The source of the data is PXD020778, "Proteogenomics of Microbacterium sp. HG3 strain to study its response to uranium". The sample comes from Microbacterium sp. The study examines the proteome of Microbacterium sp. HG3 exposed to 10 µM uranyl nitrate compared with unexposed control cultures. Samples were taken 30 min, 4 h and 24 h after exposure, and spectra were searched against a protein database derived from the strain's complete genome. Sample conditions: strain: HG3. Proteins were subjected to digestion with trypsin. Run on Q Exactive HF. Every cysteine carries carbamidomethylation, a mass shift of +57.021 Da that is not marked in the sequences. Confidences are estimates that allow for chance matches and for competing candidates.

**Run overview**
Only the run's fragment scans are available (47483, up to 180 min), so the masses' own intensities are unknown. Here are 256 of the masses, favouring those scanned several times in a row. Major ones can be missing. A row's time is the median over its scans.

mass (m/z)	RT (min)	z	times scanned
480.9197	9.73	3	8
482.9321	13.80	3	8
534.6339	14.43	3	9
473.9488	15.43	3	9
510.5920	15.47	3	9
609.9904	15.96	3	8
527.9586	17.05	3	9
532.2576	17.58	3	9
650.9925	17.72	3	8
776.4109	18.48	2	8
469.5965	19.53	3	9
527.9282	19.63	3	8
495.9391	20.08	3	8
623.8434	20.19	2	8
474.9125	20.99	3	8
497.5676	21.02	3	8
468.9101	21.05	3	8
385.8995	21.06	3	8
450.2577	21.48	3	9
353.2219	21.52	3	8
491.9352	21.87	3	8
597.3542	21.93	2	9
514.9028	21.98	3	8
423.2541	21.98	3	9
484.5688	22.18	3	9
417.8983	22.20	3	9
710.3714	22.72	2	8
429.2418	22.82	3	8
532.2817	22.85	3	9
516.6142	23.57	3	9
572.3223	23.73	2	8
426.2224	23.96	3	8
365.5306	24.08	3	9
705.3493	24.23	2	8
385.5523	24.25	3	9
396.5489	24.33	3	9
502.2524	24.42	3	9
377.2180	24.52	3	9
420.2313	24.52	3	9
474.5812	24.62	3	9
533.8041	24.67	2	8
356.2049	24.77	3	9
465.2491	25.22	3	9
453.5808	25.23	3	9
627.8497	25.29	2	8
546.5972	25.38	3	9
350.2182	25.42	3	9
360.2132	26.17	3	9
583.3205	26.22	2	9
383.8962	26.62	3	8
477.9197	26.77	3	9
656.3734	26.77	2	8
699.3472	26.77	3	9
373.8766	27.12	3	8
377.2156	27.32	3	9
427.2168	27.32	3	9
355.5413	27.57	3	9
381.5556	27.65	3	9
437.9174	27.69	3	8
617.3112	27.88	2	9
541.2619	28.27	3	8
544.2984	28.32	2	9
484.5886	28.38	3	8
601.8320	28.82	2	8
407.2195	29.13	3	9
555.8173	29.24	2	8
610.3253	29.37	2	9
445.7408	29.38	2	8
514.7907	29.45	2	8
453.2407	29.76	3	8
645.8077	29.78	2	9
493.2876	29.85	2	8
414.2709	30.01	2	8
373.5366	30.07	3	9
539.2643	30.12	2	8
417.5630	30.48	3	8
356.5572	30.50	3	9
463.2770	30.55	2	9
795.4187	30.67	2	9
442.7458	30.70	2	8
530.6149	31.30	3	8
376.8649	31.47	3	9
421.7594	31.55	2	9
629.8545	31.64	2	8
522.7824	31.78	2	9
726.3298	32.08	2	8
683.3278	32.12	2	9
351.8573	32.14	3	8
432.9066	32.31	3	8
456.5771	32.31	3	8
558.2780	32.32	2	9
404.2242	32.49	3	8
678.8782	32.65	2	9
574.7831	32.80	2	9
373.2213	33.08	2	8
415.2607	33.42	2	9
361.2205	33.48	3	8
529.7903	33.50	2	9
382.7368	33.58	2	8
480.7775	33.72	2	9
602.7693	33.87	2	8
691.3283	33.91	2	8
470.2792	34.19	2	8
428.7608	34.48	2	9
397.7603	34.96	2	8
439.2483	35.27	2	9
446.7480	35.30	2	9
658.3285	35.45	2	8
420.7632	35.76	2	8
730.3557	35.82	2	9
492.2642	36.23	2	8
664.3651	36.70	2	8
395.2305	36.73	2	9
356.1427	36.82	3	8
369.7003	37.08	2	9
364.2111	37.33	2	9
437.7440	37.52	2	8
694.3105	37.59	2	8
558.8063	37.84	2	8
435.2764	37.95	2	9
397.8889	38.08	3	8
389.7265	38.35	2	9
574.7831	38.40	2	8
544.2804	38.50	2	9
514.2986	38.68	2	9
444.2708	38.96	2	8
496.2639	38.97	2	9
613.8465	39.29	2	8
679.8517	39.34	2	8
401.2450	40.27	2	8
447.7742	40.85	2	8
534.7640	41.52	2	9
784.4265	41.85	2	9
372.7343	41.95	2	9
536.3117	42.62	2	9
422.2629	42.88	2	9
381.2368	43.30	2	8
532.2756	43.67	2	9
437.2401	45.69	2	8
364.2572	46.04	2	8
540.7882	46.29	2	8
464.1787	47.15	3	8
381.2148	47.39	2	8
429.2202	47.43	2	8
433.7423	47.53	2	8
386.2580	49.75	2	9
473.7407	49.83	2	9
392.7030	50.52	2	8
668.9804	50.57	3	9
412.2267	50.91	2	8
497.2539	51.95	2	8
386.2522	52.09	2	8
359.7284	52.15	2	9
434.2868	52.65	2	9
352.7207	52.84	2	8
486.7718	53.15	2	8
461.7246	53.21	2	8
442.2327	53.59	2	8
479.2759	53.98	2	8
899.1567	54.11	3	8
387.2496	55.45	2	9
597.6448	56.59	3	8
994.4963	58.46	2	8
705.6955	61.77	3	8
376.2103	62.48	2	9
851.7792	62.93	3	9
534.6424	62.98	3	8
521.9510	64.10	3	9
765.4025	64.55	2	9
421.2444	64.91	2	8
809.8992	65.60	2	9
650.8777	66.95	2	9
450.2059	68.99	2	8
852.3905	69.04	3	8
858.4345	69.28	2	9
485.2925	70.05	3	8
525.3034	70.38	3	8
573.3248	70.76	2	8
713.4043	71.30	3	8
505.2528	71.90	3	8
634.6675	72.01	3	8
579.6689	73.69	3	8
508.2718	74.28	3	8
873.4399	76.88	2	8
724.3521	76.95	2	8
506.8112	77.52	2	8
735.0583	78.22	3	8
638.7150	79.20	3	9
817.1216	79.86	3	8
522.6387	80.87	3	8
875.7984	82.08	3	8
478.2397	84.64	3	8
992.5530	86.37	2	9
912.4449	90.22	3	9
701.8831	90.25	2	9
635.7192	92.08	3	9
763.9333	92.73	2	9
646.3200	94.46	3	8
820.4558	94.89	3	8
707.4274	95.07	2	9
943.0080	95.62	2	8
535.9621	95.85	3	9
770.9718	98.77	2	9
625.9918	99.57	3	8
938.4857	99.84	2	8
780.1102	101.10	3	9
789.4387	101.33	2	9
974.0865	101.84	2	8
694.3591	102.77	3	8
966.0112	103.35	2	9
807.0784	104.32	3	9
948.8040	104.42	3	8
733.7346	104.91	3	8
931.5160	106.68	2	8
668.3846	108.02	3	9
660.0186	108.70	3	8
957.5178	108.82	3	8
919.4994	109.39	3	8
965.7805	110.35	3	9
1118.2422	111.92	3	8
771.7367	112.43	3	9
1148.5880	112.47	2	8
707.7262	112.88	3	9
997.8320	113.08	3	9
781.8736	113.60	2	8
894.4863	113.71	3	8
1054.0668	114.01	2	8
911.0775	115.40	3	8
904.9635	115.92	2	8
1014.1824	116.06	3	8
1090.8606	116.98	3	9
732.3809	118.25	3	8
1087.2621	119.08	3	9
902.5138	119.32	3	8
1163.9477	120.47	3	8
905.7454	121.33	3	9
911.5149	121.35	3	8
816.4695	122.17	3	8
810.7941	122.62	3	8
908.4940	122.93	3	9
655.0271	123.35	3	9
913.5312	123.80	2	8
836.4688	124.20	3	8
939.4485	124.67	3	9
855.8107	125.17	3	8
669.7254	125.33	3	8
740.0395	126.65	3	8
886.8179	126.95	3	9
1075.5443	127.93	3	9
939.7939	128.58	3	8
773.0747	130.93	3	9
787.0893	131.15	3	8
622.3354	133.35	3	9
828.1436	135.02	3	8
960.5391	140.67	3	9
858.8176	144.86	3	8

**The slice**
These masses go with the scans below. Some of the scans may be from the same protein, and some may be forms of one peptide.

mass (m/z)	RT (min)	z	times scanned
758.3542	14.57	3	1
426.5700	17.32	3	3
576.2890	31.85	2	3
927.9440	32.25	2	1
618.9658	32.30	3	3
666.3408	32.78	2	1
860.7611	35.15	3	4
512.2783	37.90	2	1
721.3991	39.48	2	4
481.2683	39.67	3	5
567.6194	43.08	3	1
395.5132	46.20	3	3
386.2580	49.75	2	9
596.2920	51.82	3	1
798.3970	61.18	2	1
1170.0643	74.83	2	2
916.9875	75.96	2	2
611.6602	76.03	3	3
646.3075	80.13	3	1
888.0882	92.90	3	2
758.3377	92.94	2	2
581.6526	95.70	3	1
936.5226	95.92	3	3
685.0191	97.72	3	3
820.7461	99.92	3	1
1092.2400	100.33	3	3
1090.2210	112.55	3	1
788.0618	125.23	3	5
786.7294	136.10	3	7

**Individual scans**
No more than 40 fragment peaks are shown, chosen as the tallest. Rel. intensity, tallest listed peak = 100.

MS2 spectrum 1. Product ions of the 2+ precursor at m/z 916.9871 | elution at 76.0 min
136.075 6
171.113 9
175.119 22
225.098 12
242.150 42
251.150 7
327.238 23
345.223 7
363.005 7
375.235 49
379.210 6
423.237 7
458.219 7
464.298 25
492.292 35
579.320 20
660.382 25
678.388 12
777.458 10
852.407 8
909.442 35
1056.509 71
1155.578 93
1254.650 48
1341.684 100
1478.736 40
Likeliest peptide: LGAIHSVVFGGFSADSLR
Assignment confidence: high, 99%
Fragment ions: 171.113: b2, 175.119: y1, 225.098: int(HS), 242.150: b3, 251.150: int(IH), 375.235: y3, 379.210: int(GAIH), 423.237: int(HSVV), 464.298: a5, 492.292: b5, 579.320: b6, 660.382: b7-H2O, 678.388: b7, 777.458: b8, 909.442: y9, 1056.509: y10, 1155.578: y11, 1254.650: y12, 1341.684: y13, 1478.736: y14

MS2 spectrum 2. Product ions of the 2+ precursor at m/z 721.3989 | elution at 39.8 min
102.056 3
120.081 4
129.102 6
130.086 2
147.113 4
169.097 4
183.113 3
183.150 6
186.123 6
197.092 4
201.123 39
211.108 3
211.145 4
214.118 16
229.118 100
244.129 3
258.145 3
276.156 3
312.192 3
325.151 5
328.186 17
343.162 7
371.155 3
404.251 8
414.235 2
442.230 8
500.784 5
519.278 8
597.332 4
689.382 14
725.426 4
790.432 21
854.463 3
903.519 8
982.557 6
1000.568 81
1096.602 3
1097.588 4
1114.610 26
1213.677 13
Likeliest peptide: VEVNPLTGIDKEK
Assignment confidence: high, 99%
Fragment ions: 102.056: imm E, 129.102: y1-H2O, 130.086: y1-NH3, 147.113: y1, 183.150: int(PL-CO), 186.123: int(VN-CO), 201.123: a2, 211.108: b2-H2O, 211.145: int(PL), 214.118: int(VN), 229.118: b2, 244.129: int(DK), 258.145: y2-H2O, 276.156: y2, 312.192: int(PLT), 325.151: int(EVN-H2O), 328.186: b3, 343.162: int(EVN), 404.251: y3, 414.235: a4, 442.230: b4, 500.784: y9 2+, 519.278: y4, 689.382: y6, 790.432: y7, 903.519: y8, 982.557: y9-H2O, 1000.568: y9, 1096.602: y10-H2O, 1097.588: y10-NH3, 1114.610: y10, 1213.677: y11

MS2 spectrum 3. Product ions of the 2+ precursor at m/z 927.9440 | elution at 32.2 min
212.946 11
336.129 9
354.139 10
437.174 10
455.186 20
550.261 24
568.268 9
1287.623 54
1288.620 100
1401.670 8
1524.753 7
Likeliest peptide: TDHTLPATINDEEATAR
Assignment confidence: low, 60%
Fragment ions: 336.129: b3-H2O, 354.139: b3, 437.174: b4-H2O, 455.186: b4, 550.261: b5-H2O, 568.268: b5, 1287.623: y12

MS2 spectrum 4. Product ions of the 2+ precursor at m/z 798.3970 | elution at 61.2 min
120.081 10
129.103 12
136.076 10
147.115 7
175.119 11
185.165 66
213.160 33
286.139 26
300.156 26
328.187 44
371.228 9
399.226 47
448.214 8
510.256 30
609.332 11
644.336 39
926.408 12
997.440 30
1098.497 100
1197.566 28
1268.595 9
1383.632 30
Likeliest peptide: VLDAVTADSDVTFDK
Assignment confidence: high, 99%
Fragment ions: 120.081: imm F, 129.103: y1-H2O, 147.115: y1, 185.165: a2, 213.160: b2, 286.139: int(DAV), 300.156: int(LDA), 328.187: b3, 371.228: a4, 399.226: b4, 510.256: y4, 609.332: y5, 926.408: y8, 997.440: y9, 1098.497: y10, 1197.566: y11, 1268.595: y12, 1383.632: y13

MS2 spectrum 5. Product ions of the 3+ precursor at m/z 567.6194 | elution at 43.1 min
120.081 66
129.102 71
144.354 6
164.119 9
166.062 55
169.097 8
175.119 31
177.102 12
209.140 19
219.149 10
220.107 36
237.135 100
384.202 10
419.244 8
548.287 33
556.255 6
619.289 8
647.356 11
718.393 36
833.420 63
Likeliest peptide: VHFDGPSKDAVELMR
Assignment confidence: high, 99%
Fragment ions: 120.081: imm F, 175.119: y1, 209.140: a2, 237.135: b2, 384.202: b3, 419.244: y3, 548.287: y4, 556.255: b5, 647.356: y5, 718.393: y6, 833.420: y7

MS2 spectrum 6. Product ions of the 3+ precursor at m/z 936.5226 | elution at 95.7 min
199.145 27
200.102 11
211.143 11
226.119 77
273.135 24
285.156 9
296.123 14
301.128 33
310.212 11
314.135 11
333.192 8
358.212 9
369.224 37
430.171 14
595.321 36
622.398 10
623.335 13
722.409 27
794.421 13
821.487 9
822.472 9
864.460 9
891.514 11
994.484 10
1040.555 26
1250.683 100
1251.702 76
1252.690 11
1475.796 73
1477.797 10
Likeliest peptide: VVPSEPLVVAAAAQPQPIFVQAPEPPR
Assignment confidence: fairly high, 90%
Fragment ions: 199.145: b2, 200.102: int(AQ), 211.143: int(PL), 226.119: int(QP), 285.156: int(AAAA), 296.123: int(PSE-H2O), 310.212: int(PLV), 314.135: int(PSE), 358.212: int(PIF), 369.224: y3, 595.321: y5, 722.409: b7, 794.421: y7, 821.487: b8, 864.460: y16-H2O 2+, 1040.555: y9, 1250.683: y11, 1475.796: y13

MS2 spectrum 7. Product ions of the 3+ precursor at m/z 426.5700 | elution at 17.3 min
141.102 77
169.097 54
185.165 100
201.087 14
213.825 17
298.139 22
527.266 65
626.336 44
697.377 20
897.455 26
Likeliest peptide: LVPAEAAVSAHGR
Assignment confidence: fairly high, 90%
Fragment ions: 141.102: int(PA-CO), 169.097: int(PA), 185.165: a2, 201.087: int(AE), 298.139: int(PAE), 527.266: y5, 626.336: y6, 697.377: y7, 897.455: y9

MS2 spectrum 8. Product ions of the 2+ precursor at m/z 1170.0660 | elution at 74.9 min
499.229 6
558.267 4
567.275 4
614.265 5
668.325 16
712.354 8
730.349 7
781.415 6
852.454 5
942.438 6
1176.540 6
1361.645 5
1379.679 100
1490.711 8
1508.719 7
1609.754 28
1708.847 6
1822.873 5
Likeliest peptide: TATGWNVTEPGGTNTALTFTDGK
Assignment confidence: fairly high, 90%
Fragment ions: 499.229: b5-H2O, 567.275: y5, 614.265: b6-NH3, 668.325: y6, 730.349: b7, 781.415: y7, 852.454: y8, 942.438: b9-H2O, 1361.645: y14-H2O, 1379.679: y14, 1490.711: y15-H2O, 1508.719: y15, 1609.754: y16, 1708.847: y17, 1822.873: y18

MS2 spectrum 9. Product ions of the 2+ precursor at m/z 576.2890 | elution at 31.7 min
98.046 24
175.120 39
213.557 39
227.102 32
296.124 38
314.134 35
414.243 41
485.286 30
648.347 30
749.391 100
Likeliest peptide: [+42.0106]-TTSATYAPAAR
Assignment confidence: high, 99%
Fragment ions: 175.120: y1, 227.102: b2-H2O, 314.134: b3-H2O, 414.243: y4, 485.286: y5, 648.347: y6, 749.391: y7

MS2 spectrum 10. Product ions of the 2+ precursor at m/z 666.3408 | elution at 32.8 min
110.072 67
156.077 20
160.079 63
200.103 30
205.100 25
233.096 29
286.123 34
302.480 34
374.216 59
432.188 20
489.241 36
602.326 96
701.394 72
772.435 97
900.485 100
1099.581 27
Likeliest peptide: MTAQQAVIDQAR
Assignment confidence: high, 99%
Fragment ions: 200.103: int(AQ), 205.100: a2, 233.096: b2, 286.123: b3-H2O, 374.216: y3, 432.188: b4, 489.241: y4, 602.326: y5, 701.394: y6, 772.435: y7, 900.485: y8, 1099.581: y10

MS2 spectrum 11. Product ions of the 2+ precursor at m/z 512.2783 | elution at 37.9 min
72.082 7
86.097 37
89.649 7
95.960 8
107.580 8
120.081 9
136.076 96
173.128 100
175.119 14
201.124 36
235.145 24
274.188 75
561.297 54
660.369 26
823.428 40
Likeliest peptide: SLYVTADVR
Assignment confidence: high, 99%
Fragment ions: 72.082: imm V, 86.097: imm L/I, 136.076: imm Y, 173.128: a2, 175.119: y1, 201.124: b2, 274.188: y2, 561.297: y5, 660.369: y6, 823.428: y7

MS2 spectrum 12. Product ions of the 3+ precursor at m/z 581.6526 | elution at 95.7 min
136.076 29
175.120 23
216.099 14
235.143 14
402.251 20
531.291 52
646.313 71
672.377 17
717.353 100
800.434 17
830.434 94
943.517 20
Likeliest peptide: AGPVFTNILLADEINR
Assignment confidence: fairly high, 90%
Fragment ions: 175.120: y1, 216.099: int(TN), 402.251: y3, 531.291: y4, 646.313: y5, 672.377: int(PVFTNI), 717.353: y6, 800.434: b8, 830.434: y7, 943.517: y8

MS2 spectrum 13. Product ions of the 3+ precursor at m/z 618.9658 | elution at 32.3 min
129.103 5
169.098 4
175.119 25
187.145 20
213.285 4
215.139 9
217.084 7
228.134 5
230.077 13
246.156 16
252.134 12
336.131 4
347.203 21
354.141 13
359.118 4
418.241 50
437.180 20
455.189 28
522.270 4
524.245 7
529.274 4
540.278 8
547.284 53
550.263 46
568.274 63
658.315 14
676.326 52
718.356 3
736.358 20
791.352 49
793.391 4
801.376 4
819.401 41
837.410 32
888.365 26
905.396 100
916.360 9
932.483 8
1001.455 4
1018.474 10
Likeliest peptide: TDHTLPATINDEEATAR
Assignment confidence: high, 99%
Fragment ions: 169.098: int(PA), 175.119: y1, 187.145: int(TL-CO), 215.139: int(TL), 217.084: b2, 228.134: int(IN), 230.077: int(ND), 246.156: y2, 336.131: b3-H2O, 347.203: y3, 354.141: b3, 359.118: int(NDE), 418.241: y4, 437.180: b4-H2O, 455.189: b4, 529.274: y5-H2O, 540.278: a5, 547.284: y5, 550.263: b5-H2O, 568.274: b5, 658.315: y6-H2O, 676.326: y6, 718.356: b7-H2O, 736.358: b7, 791.352: y7, 819.401: b8-H2O, 837.410: b8, 888.365: y8-NH3, 905.396: y8, 932.483: b9-H2O, 1001.455: y9-NH3, 1018.474: y9

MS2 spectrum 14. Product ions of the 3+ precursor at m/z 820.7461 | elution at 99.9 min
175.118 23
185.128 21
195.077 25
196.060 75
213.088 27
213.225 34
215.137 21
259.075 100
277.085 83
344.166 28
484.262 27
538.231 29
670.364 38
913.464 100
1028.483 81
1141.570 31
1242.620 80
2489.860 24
Likeliest peptide: not identified

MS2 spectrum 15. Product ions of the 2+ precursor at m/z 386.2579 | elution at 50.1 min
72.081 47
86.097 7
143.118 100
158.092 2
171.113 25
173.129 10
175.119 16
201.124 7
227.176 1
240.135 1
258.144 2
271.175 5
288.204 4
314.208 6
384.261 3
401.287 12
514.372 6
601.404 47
Likeliest peptide: AVSLLLR
Assignment confidence: medium, 75%
Not ruled out: AVSLILR (very low, 25%)
These differ only by I and L, which have the same mass.
Fragment ions for the first candidate: 72.081: imm V, 86.097: imm L/I, 143.118: a2, 158.092: y1-NH3, 171.113: b2, 173.129: int(SL-CO), 175.119: y1, 201.124: int(SL), 227.176: int(LL), 240.135: b3-H2O, 258.144: b3, 271.175: y2-NH3, 288.204: y2, 314.208: int(SLL), 384.261: y3-NH3, 401.287: y3, 514.372: y4, 601.404: y5

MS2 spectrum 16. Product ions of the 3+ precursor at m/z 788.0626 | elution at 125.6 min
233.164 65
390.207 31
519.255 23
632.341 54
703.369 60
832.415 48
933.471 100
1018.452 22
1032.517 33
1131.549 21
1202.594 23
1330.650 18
Likeliest peptide: FIDSW[+3.9949]HDLLAQVTEALESQR
Assignment confidence: medium, 80%
Fragment ions: 233.164: a2, 390.207: y3, 519.255: y4, 632.341: y5, 703.369: y6, 832.415: y7, 933.471: y8, 1018.452: b8, 1032.517: y9, 1131.549: b9, 1202.594: b10, 1330.650: b11

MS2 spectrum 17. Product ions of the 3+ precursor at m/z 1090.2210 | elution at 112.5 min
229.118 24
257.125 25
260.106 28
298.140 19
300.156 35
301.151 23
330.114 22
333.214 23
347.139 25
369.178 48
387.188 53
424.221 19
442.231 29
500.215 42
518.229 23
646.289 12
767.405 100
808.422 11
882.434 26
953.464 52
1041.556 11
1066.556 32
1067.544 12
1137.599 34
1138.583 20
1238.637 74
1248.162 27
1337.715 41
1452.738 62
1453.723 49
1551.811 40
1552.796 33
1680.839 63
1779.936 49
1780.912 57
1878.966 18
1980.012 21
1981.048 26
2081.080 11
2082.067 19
Likeliest peptide: unknown
A peptide near this m/z would explain some peaks: AVESMQQTAQLTTVVEVDVTALADYRDSVK, charge 3, m/z 1089.89; its peaks: 300.156: b3, 333.214: y3, 387.188: b4, 518.229: b5, 646.289: b6, 767.405: y6, 882.434: y7, 953.464: y8, 1066.556: y9, 1238.637: y11, 1452.738: y13, 1551.811: y14, 1680.839: y15, 2081.080: y19

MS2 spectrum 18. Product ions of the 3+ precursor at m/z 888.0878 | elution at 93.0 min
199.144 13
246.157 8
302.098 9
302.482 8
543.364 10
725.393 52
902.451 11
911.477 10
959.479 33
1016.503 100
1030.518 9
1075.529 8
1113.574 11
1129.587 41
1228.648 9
Likeliest peptide: AMADAAAQEQTGMSAVLGGDEDALLAR
Assignment confidence: fairly high, 90%
Fragment ions: 246.157: y2, 302.098: int(GDE), 543.364: y5, 902.451: y8, 959.479: y9, 1016.503: y10, 1129.587: y11, 1228.648: y12

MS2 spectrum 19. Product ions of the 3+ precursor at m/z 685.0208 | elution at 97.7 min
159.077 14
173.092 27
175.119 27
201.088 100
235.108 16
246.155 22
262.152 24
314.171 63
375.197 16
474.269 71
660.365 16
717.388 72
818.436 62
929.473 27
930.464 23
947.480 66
Likeliest peptide: AEIVSFEDLVETGSVVEAR selected as M+3
Assignment confidence: high, 99%
Fragment ions: 159.077: int(TG), 173.092: a2, 175.119: y1, 201.088: b2, 235.108: int(SF), 246.155: y2, 314.171: b3, 375.197: y3, 474.269: y4, 660.365: y6, 717.388: y7, 818.436: y8, 929.473: y9-H2O, 947.480: y9

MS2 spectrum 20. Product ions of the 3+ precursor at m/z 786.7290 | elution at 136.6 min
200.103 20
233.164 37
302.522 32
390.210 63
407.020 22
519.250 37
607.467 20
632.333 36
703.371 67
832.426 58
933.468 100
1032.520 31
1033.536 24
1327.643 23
Likeliest peptide: FIDSWHDLLAQVTEALESQR
Assignment confidence: fairly high, 90%
Fragment ions: 200.103: int(AQ), 233.164: a2, 390.210: y3, 519.250: y4, 632.333: y5, 703.371: y6, 832.426: y7, 933.468: y8, 1032.520: y9

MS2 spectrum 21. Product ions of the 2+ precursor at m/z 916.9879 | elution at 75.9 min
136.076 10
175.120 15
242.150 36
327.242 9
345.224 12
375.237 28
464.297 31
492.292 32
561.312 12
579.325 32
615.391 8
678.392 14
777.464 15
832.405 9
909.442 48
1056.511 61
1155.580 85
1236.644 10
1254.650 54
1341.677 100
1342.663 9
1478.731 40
The same precursor as scan 1 and at about the same time. Shared peaks include scan 1's y1, y3, y9, y10, y11, y12, y13 and y14.
Likeliest peptide: LGAIHSVVFGGFSADSLR
Assignment confidence: high, 99%
Fragment ions: 175.120: y1, 242.150: b3, 375.237: y3, 464.297: a5, 492.292: b5, 561.312: b6-H2O, 579.325: b6, 678.392: b7, 777.464: b8, 909.442: y9, 1056.511: y10, 1155.580: y11, 1236.644: y12-H2O, 1254.650: y12, 1341.677: y13, 1478.731: y14

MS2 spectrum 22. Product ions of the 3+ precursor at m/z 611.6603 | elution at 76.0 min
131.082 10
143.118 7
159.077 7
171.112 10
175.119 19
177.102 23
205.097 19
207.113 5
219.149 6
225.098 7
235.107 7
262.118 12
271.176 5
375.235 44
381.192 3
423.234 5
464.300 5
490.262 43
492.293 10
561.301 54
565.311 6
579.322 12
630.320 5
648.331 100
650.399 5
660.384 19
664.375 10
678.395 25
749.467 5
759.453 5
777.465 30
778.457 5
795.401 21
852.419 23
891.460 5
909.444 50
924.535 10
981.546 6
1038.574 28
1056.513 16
The same neutral mass as scan 1, in a different charge state and at about the same time. Shared peaks include that scan's b5, b6, b7, b8, y1, y3, y9 and y10.
Likeliest peptide: LGAIHSVVFGGFSADSLR
Assignment confidence: high, 99%
Fragment ions: 131.082: int(SA-CO), 143.118: a2, 159.077: int(SA), 171.112: b2, 175.119: y1, 177.102: int(FG-CO), 205.097: int(FG), 207.113: int(FS-CO), 225.098: int(HS), 235.107: int(FS), 262.118: int(FGG), 271.176: y2-NH3, 375.235: y3, 423.234: int(HSVV), 464.300: a5, 490.262: y4, 492.293: b5, 561.301: y5, 579.322: b6, 630.320: y6-H2O, 648.331: y6, 650.399: a7, 660.384: b7-H2O, 678.395: b7, 749.467: a8, 759.453: b8-H2O, 777.465: b8, 795.401: y7, 852.419: y8, 909.444: y9, 924.535: b9, 981.546: b10, 1038.574: b11, 1056.513: y10

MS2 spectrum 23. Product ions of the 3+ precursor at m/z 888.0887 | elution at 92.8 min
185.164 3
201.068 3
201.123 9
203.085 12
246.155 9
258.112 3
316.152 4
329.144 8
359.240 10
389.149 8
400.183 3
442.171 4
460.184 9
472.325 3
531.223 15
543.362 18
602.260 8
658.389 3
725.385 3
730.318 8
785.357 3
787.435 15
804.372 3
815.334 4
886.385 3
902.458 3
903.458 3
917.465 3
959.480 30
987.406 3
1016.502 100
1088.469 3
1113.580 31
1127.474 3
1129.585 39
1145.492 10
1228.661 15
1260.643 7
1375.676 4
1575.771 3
The same precursor as scan 18 and at about the same time. Shared peaks include scan 18's y2, y5, y8, y9, y10, y11 and y12.
Likeliest peptide: AMADAAAQEQTGMSAVLGGDEDALLAR
Assignment confidence: high, 99%
Fragment ions: 203.085: b2, 246.155: y2, 329.144: int(AQE), 359.240: y3, 389.149: b4, 400.183: int(AAQE), 442.171: b5-H2O, 460.184: b5, 472.325: y4, 531.223: b6, 543.362: y5, 602.260: b7, 658.389: y6, 730.318: b8, 787.435: y7, 902.458: y8, 903.458: y8 isotope, 959.480: y9, 1016.502: y10, 1088.469: b11, 1127.474: b12-H2O, 1129.585: y11, 1145.492: b12, 1228.661: y12

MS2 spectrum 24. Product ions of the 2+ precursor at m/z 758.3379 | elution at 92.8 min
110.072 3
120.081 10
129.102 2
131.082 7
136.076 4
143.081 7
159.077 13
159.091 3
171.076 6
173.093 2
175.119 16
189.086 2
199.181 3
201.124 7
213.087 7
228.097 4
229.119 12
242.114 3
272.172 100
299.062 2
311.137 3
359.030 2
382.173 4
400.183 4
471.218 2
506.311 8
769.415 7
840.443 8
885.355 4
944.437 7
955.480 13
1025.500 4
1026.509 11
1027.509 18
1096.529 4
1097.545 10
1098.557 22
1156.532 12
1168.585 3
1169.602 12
Likeliest peptide: IDMPDWGGWADPR
Assignment confidence: fairly high, 90%
Fragment ions: 159.091: imm W, 175.119: y1, 201.124: a2, 213.087: int(PD), 229.119: b2, 272.172: y2, 944.437: y8

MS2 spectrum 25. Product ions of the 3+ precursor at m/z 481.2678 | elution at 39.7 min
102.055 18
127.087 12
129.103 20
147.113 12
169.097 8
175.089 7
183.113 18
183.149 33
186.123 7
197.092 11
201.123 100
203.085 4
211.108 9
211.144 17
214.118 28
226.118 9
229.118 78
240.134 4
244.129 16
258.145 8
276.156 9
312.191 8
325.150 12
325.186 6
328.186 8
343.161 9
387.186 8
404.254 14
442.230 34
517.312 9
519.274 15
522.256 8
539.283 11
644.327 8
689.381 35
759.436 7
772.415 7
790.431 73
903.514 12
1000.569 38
Same neutral mass as scan 2, at another charge and at about the same time. Recurring here: scan 2's y1, y2, y3, y4, y6, y7, y8 and y9.
Likeliest peptide: VEVNPLTGIDKEK
Assignment confidence: high, 99%
Fragment ions: 102.055: imm E, 129.103: y1-H2O, 147.113: y1, 183.149: int(PL-CO), 186.123: int(VN-CO), 201.123: a2, 211.108: b2-H2O, 211.144: int(PL), 214.118: int(VN), 229.118: b2, 244.129: int(DK), 258.145: y2-H2O, 276.156: y2, 312.191: int(PLT), 325.150: int(EVN-H2O), 325.186: int(NPL), 328.186: b3, 343.161: int(EVN), 387.186: int(TGID), 404.254: y3, 442.230: b4, 519.274: y4, 522.256: b5-NH3, 539.283: b5, 689.381: y6, 772.415: y7-H2O, 790.431: y7, 903.514: y8, 1000.569: y9

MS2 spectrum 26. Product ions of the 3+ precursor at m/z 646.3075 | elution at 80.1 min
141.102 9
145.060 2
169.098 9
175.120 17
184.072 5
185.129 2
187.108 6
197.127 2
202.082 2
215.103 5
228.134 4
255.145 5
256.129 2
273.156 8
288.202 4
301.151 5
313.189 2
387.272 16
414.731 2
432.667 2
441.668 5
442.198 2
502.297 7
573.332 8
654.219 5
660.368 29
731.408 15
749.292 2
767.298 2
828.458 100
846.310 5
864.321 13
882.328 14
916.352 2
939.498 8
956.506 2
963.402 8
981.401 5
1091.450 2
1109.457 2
Likeliest peptide: no reliable match

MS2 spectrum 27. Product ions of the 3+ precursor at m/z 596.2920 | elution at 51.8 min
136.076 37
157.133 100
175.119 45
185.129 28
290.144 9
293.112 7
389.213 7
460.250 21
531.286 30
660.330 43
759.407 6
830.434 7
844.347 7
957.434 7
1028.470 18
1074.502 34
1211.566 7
Likeliest peptide: ALYEVHEDAVEAAVDR
Assignment confidence: high, 99%
Fragment ions: 136.076: imm Y, 157.133: a2, 175.119: y1, 185.129: b2, 290.144: y2, 293.112: int(YE), 389.213: y3, 460.250: y4, 531.286: y5, 660.330: y6, 759.407: y7, 830.434: y8, 957.434: b8, 1028.470: b9, 1074.502: y10, 1211.566: y11

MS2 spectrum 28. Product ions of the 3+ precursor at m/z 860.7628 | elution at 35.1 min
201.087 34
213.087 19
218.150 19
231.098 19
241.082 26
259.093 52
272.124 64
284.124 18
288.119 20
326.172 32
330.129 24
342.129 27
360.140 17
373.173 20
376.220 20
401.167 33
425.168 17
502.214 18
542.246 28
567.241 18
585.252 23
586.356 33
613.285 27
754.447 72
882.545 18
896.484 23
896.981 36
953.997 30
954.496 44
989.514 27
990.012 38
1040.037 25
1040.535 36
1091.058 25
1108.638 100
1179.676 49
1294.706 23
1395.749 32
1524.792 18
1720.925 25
Likeliest peptide: AAEETTADAPVETDAPEKPAPLSAAK
Assignment confidence: high, 99%
Fragment ions: 201.087: int(AE), 213.087: int(ET-H2O), 218.150: y2, 231.098: int(ET), 241.082: int(EE-H2O), 259.093: int(EE), 272.124: b3, 284.124: int(DAP), 288.119: int(TAD), 326.172: int(PVE), 330.129: int(AEE), 342.129: int(EET-H2O), 360.140: int(EET), 373.173: a4, 376.220: y4, 401.167: b4, 502.214: b5, 542.246: int(PVETD), 585.252: b6-H2O, 586.356: y6, 613.285: int(PVETDA), 754.447: y8, 882.545: y9, 896.484: y18 2+, 896.981: y18 2+ isotope, 953.997: y19 2+, 954.496: y19 2+ isotope, 989.514: y20 2+, 990.012: y20 2+ isotope, 1040.037: y21 2+, 1040.535: y21 2+ isotope, 1108.638: y11, 1179.676: y12, 1294.706: y13, 1395.749: y14, 1524.792: y15, 1720.925: y17

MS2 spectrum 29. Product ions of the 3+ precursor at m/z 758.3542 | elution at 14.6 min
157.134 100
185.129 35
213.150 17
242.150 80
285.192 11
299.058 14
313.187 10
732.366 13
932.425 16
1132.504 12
Likeliest peptide: AIGAPGHEEHAAAEAEDVNQEK
Assignment confidence: fairly high, 90%
Fragment ions: 157.134: a2, 185.129: b2, 242.150: b3, 285.192: a4, 313.187: b4, 732.366: y6, 932.425: y8, 1132.504: y10

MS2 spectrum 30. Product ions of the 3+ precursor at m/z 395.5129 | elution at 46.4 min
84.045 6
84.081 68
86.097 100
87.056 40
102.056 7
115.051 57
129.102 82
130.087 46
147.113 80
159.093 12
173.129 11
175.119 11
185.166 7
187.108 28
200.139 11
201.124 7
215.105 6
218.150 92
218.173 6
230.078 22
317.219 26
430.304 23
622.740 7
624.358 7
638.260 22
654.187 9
Likeliest peptide: no peptide assigned

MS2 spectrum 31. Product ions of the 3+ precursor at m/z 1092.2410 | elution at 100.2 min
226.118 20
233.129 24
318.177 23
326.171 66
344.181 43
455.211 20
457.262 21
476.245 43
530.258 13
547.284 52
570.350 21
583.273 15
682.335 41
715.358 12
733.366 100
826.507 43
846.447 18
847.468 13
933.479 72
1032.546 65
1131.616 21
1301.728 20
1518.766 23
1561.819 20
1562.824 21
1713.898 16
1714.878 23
Likeliest peptide: LTELLKQPQYSPYPVEEQVVSIWAGTNGK
Assignment confidence: high, 99%
Fragment ions: 226.118: int(QP), 318.177: y3, 326.171: b3-H2O, 344.181: b3, 455.211: int(PVEE), 457.262: b4, 476.245: y5, 530.258: y6-NH3, 547.284: y6, 570.350: b5, 583.273: int(PVEEQ), 715.358: y7-H2O, 733.366: y7, 826.507: b7, 846.447: y8, 933.479: y9, 1032.546: y10, 1131.616: y11, 1301.728: b11, 1561.819: b13, 1562.824: b13 isotope, 1713.898: y16

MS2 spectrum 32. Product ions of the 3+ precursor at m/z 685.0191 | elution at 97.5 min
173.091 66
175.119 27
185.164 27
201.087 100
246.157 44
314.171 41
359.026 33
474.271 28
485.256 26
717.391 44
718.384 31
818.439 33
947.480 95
Likeliest peptide: AEIVSFEDLVETGSVVEAR selected as M+3
Assignment confidence: fairly high, 90%
Fragment ions: 173.091: a2, 175.119: y1, 201.087: b2, 246.157: y2, 314.171: b3, 474.271: y4, 717.391: y7, 818.439: y8, 947.480: y9

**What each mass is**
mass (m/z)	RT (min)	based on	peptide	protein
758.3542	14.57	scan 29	AIGAPGHEEHAAAEAEDVNQEK	atpA
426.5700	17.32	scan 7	LVPAEAAVSAHGR	-
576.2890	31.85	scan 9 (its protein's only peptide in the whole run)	[+42.0106]-TTSATYAPAAR	ctaE (rests on one peptide)
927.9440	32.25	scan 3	TDHTLPATINDEEATAR (uncertain)	-
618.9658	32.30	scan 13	TDHTLPATINDEEATAR	-
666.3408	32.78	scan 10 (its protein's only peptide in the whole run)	MTAQQAVIDQAR	DUF4407 domain-containing protein (A0A4Y4BBG5) (rests on one peptide)
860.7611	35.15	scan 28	AAEETTADAPVETDAPEKPAPLSAAK	-
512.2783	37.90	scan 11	SLYVTADVR	-
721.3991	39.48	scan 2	VEVNPLTGIDKEK	-
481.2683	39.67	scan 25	VEVNPLTGIDKEK	-
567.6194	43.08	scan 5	VHFDGPSKDAVELMR	-
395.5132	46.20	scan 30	unknown	-
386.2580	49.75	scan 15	AVSLLLR (I or L uncertain)	atpA
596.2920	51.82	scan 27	ALYEVHEDAVEAAVDR	-
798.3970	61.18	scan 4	VLDAVTADSDVTFDK	-
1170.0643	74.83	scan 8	TATGWNVTEPGGTNTALTFTDGK	-
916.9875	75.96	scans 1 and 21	LGAIHSVVFGGFSADSLR	-
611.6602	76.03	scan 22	LGAIHSVVFGGFSADSLR	-
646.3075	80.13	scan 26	unknown	-
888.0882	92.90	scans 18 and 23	AMADAAAQEQTGMSAVLGGDEDALLAR	-
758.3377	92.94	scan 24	IDMPDWGGWADPR	ABC transporter substrate-binding protein (A0ACD4B7I7)
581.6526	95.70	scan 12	AGPVFTNILLADEINR	MoxR family ATPase (A0AAD3X435)
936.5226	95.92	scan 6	VVPSEPLVVAAAAQPQPIFVQAPEPPR	-
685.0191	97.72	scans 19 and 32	AEIVSFEDLVETGSVVEAR selected as M+3	ychF
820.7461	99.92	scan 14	unknown	-
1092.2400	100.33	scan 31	LTELLKQPQYSPYPVEEQVVSIWAGTNGK	atpA
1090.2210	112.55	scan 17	unknown	-
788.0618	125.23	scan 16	FIDSW[+3.9949]HDLLAQVTEALESQR (uncertain)	-
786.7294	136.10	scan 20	FIDSWHDLLAQVTEALESQR	-

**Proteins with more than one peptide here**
- Scans 15, 29 and 31: 3 peptides of F0F1 ATP synthase subunit alpha (atpA, A0ACD4B1R8, Microbacterium maritypicum). These scans cover residues 284-290, 428-456 and 518-539 of its 546 residues.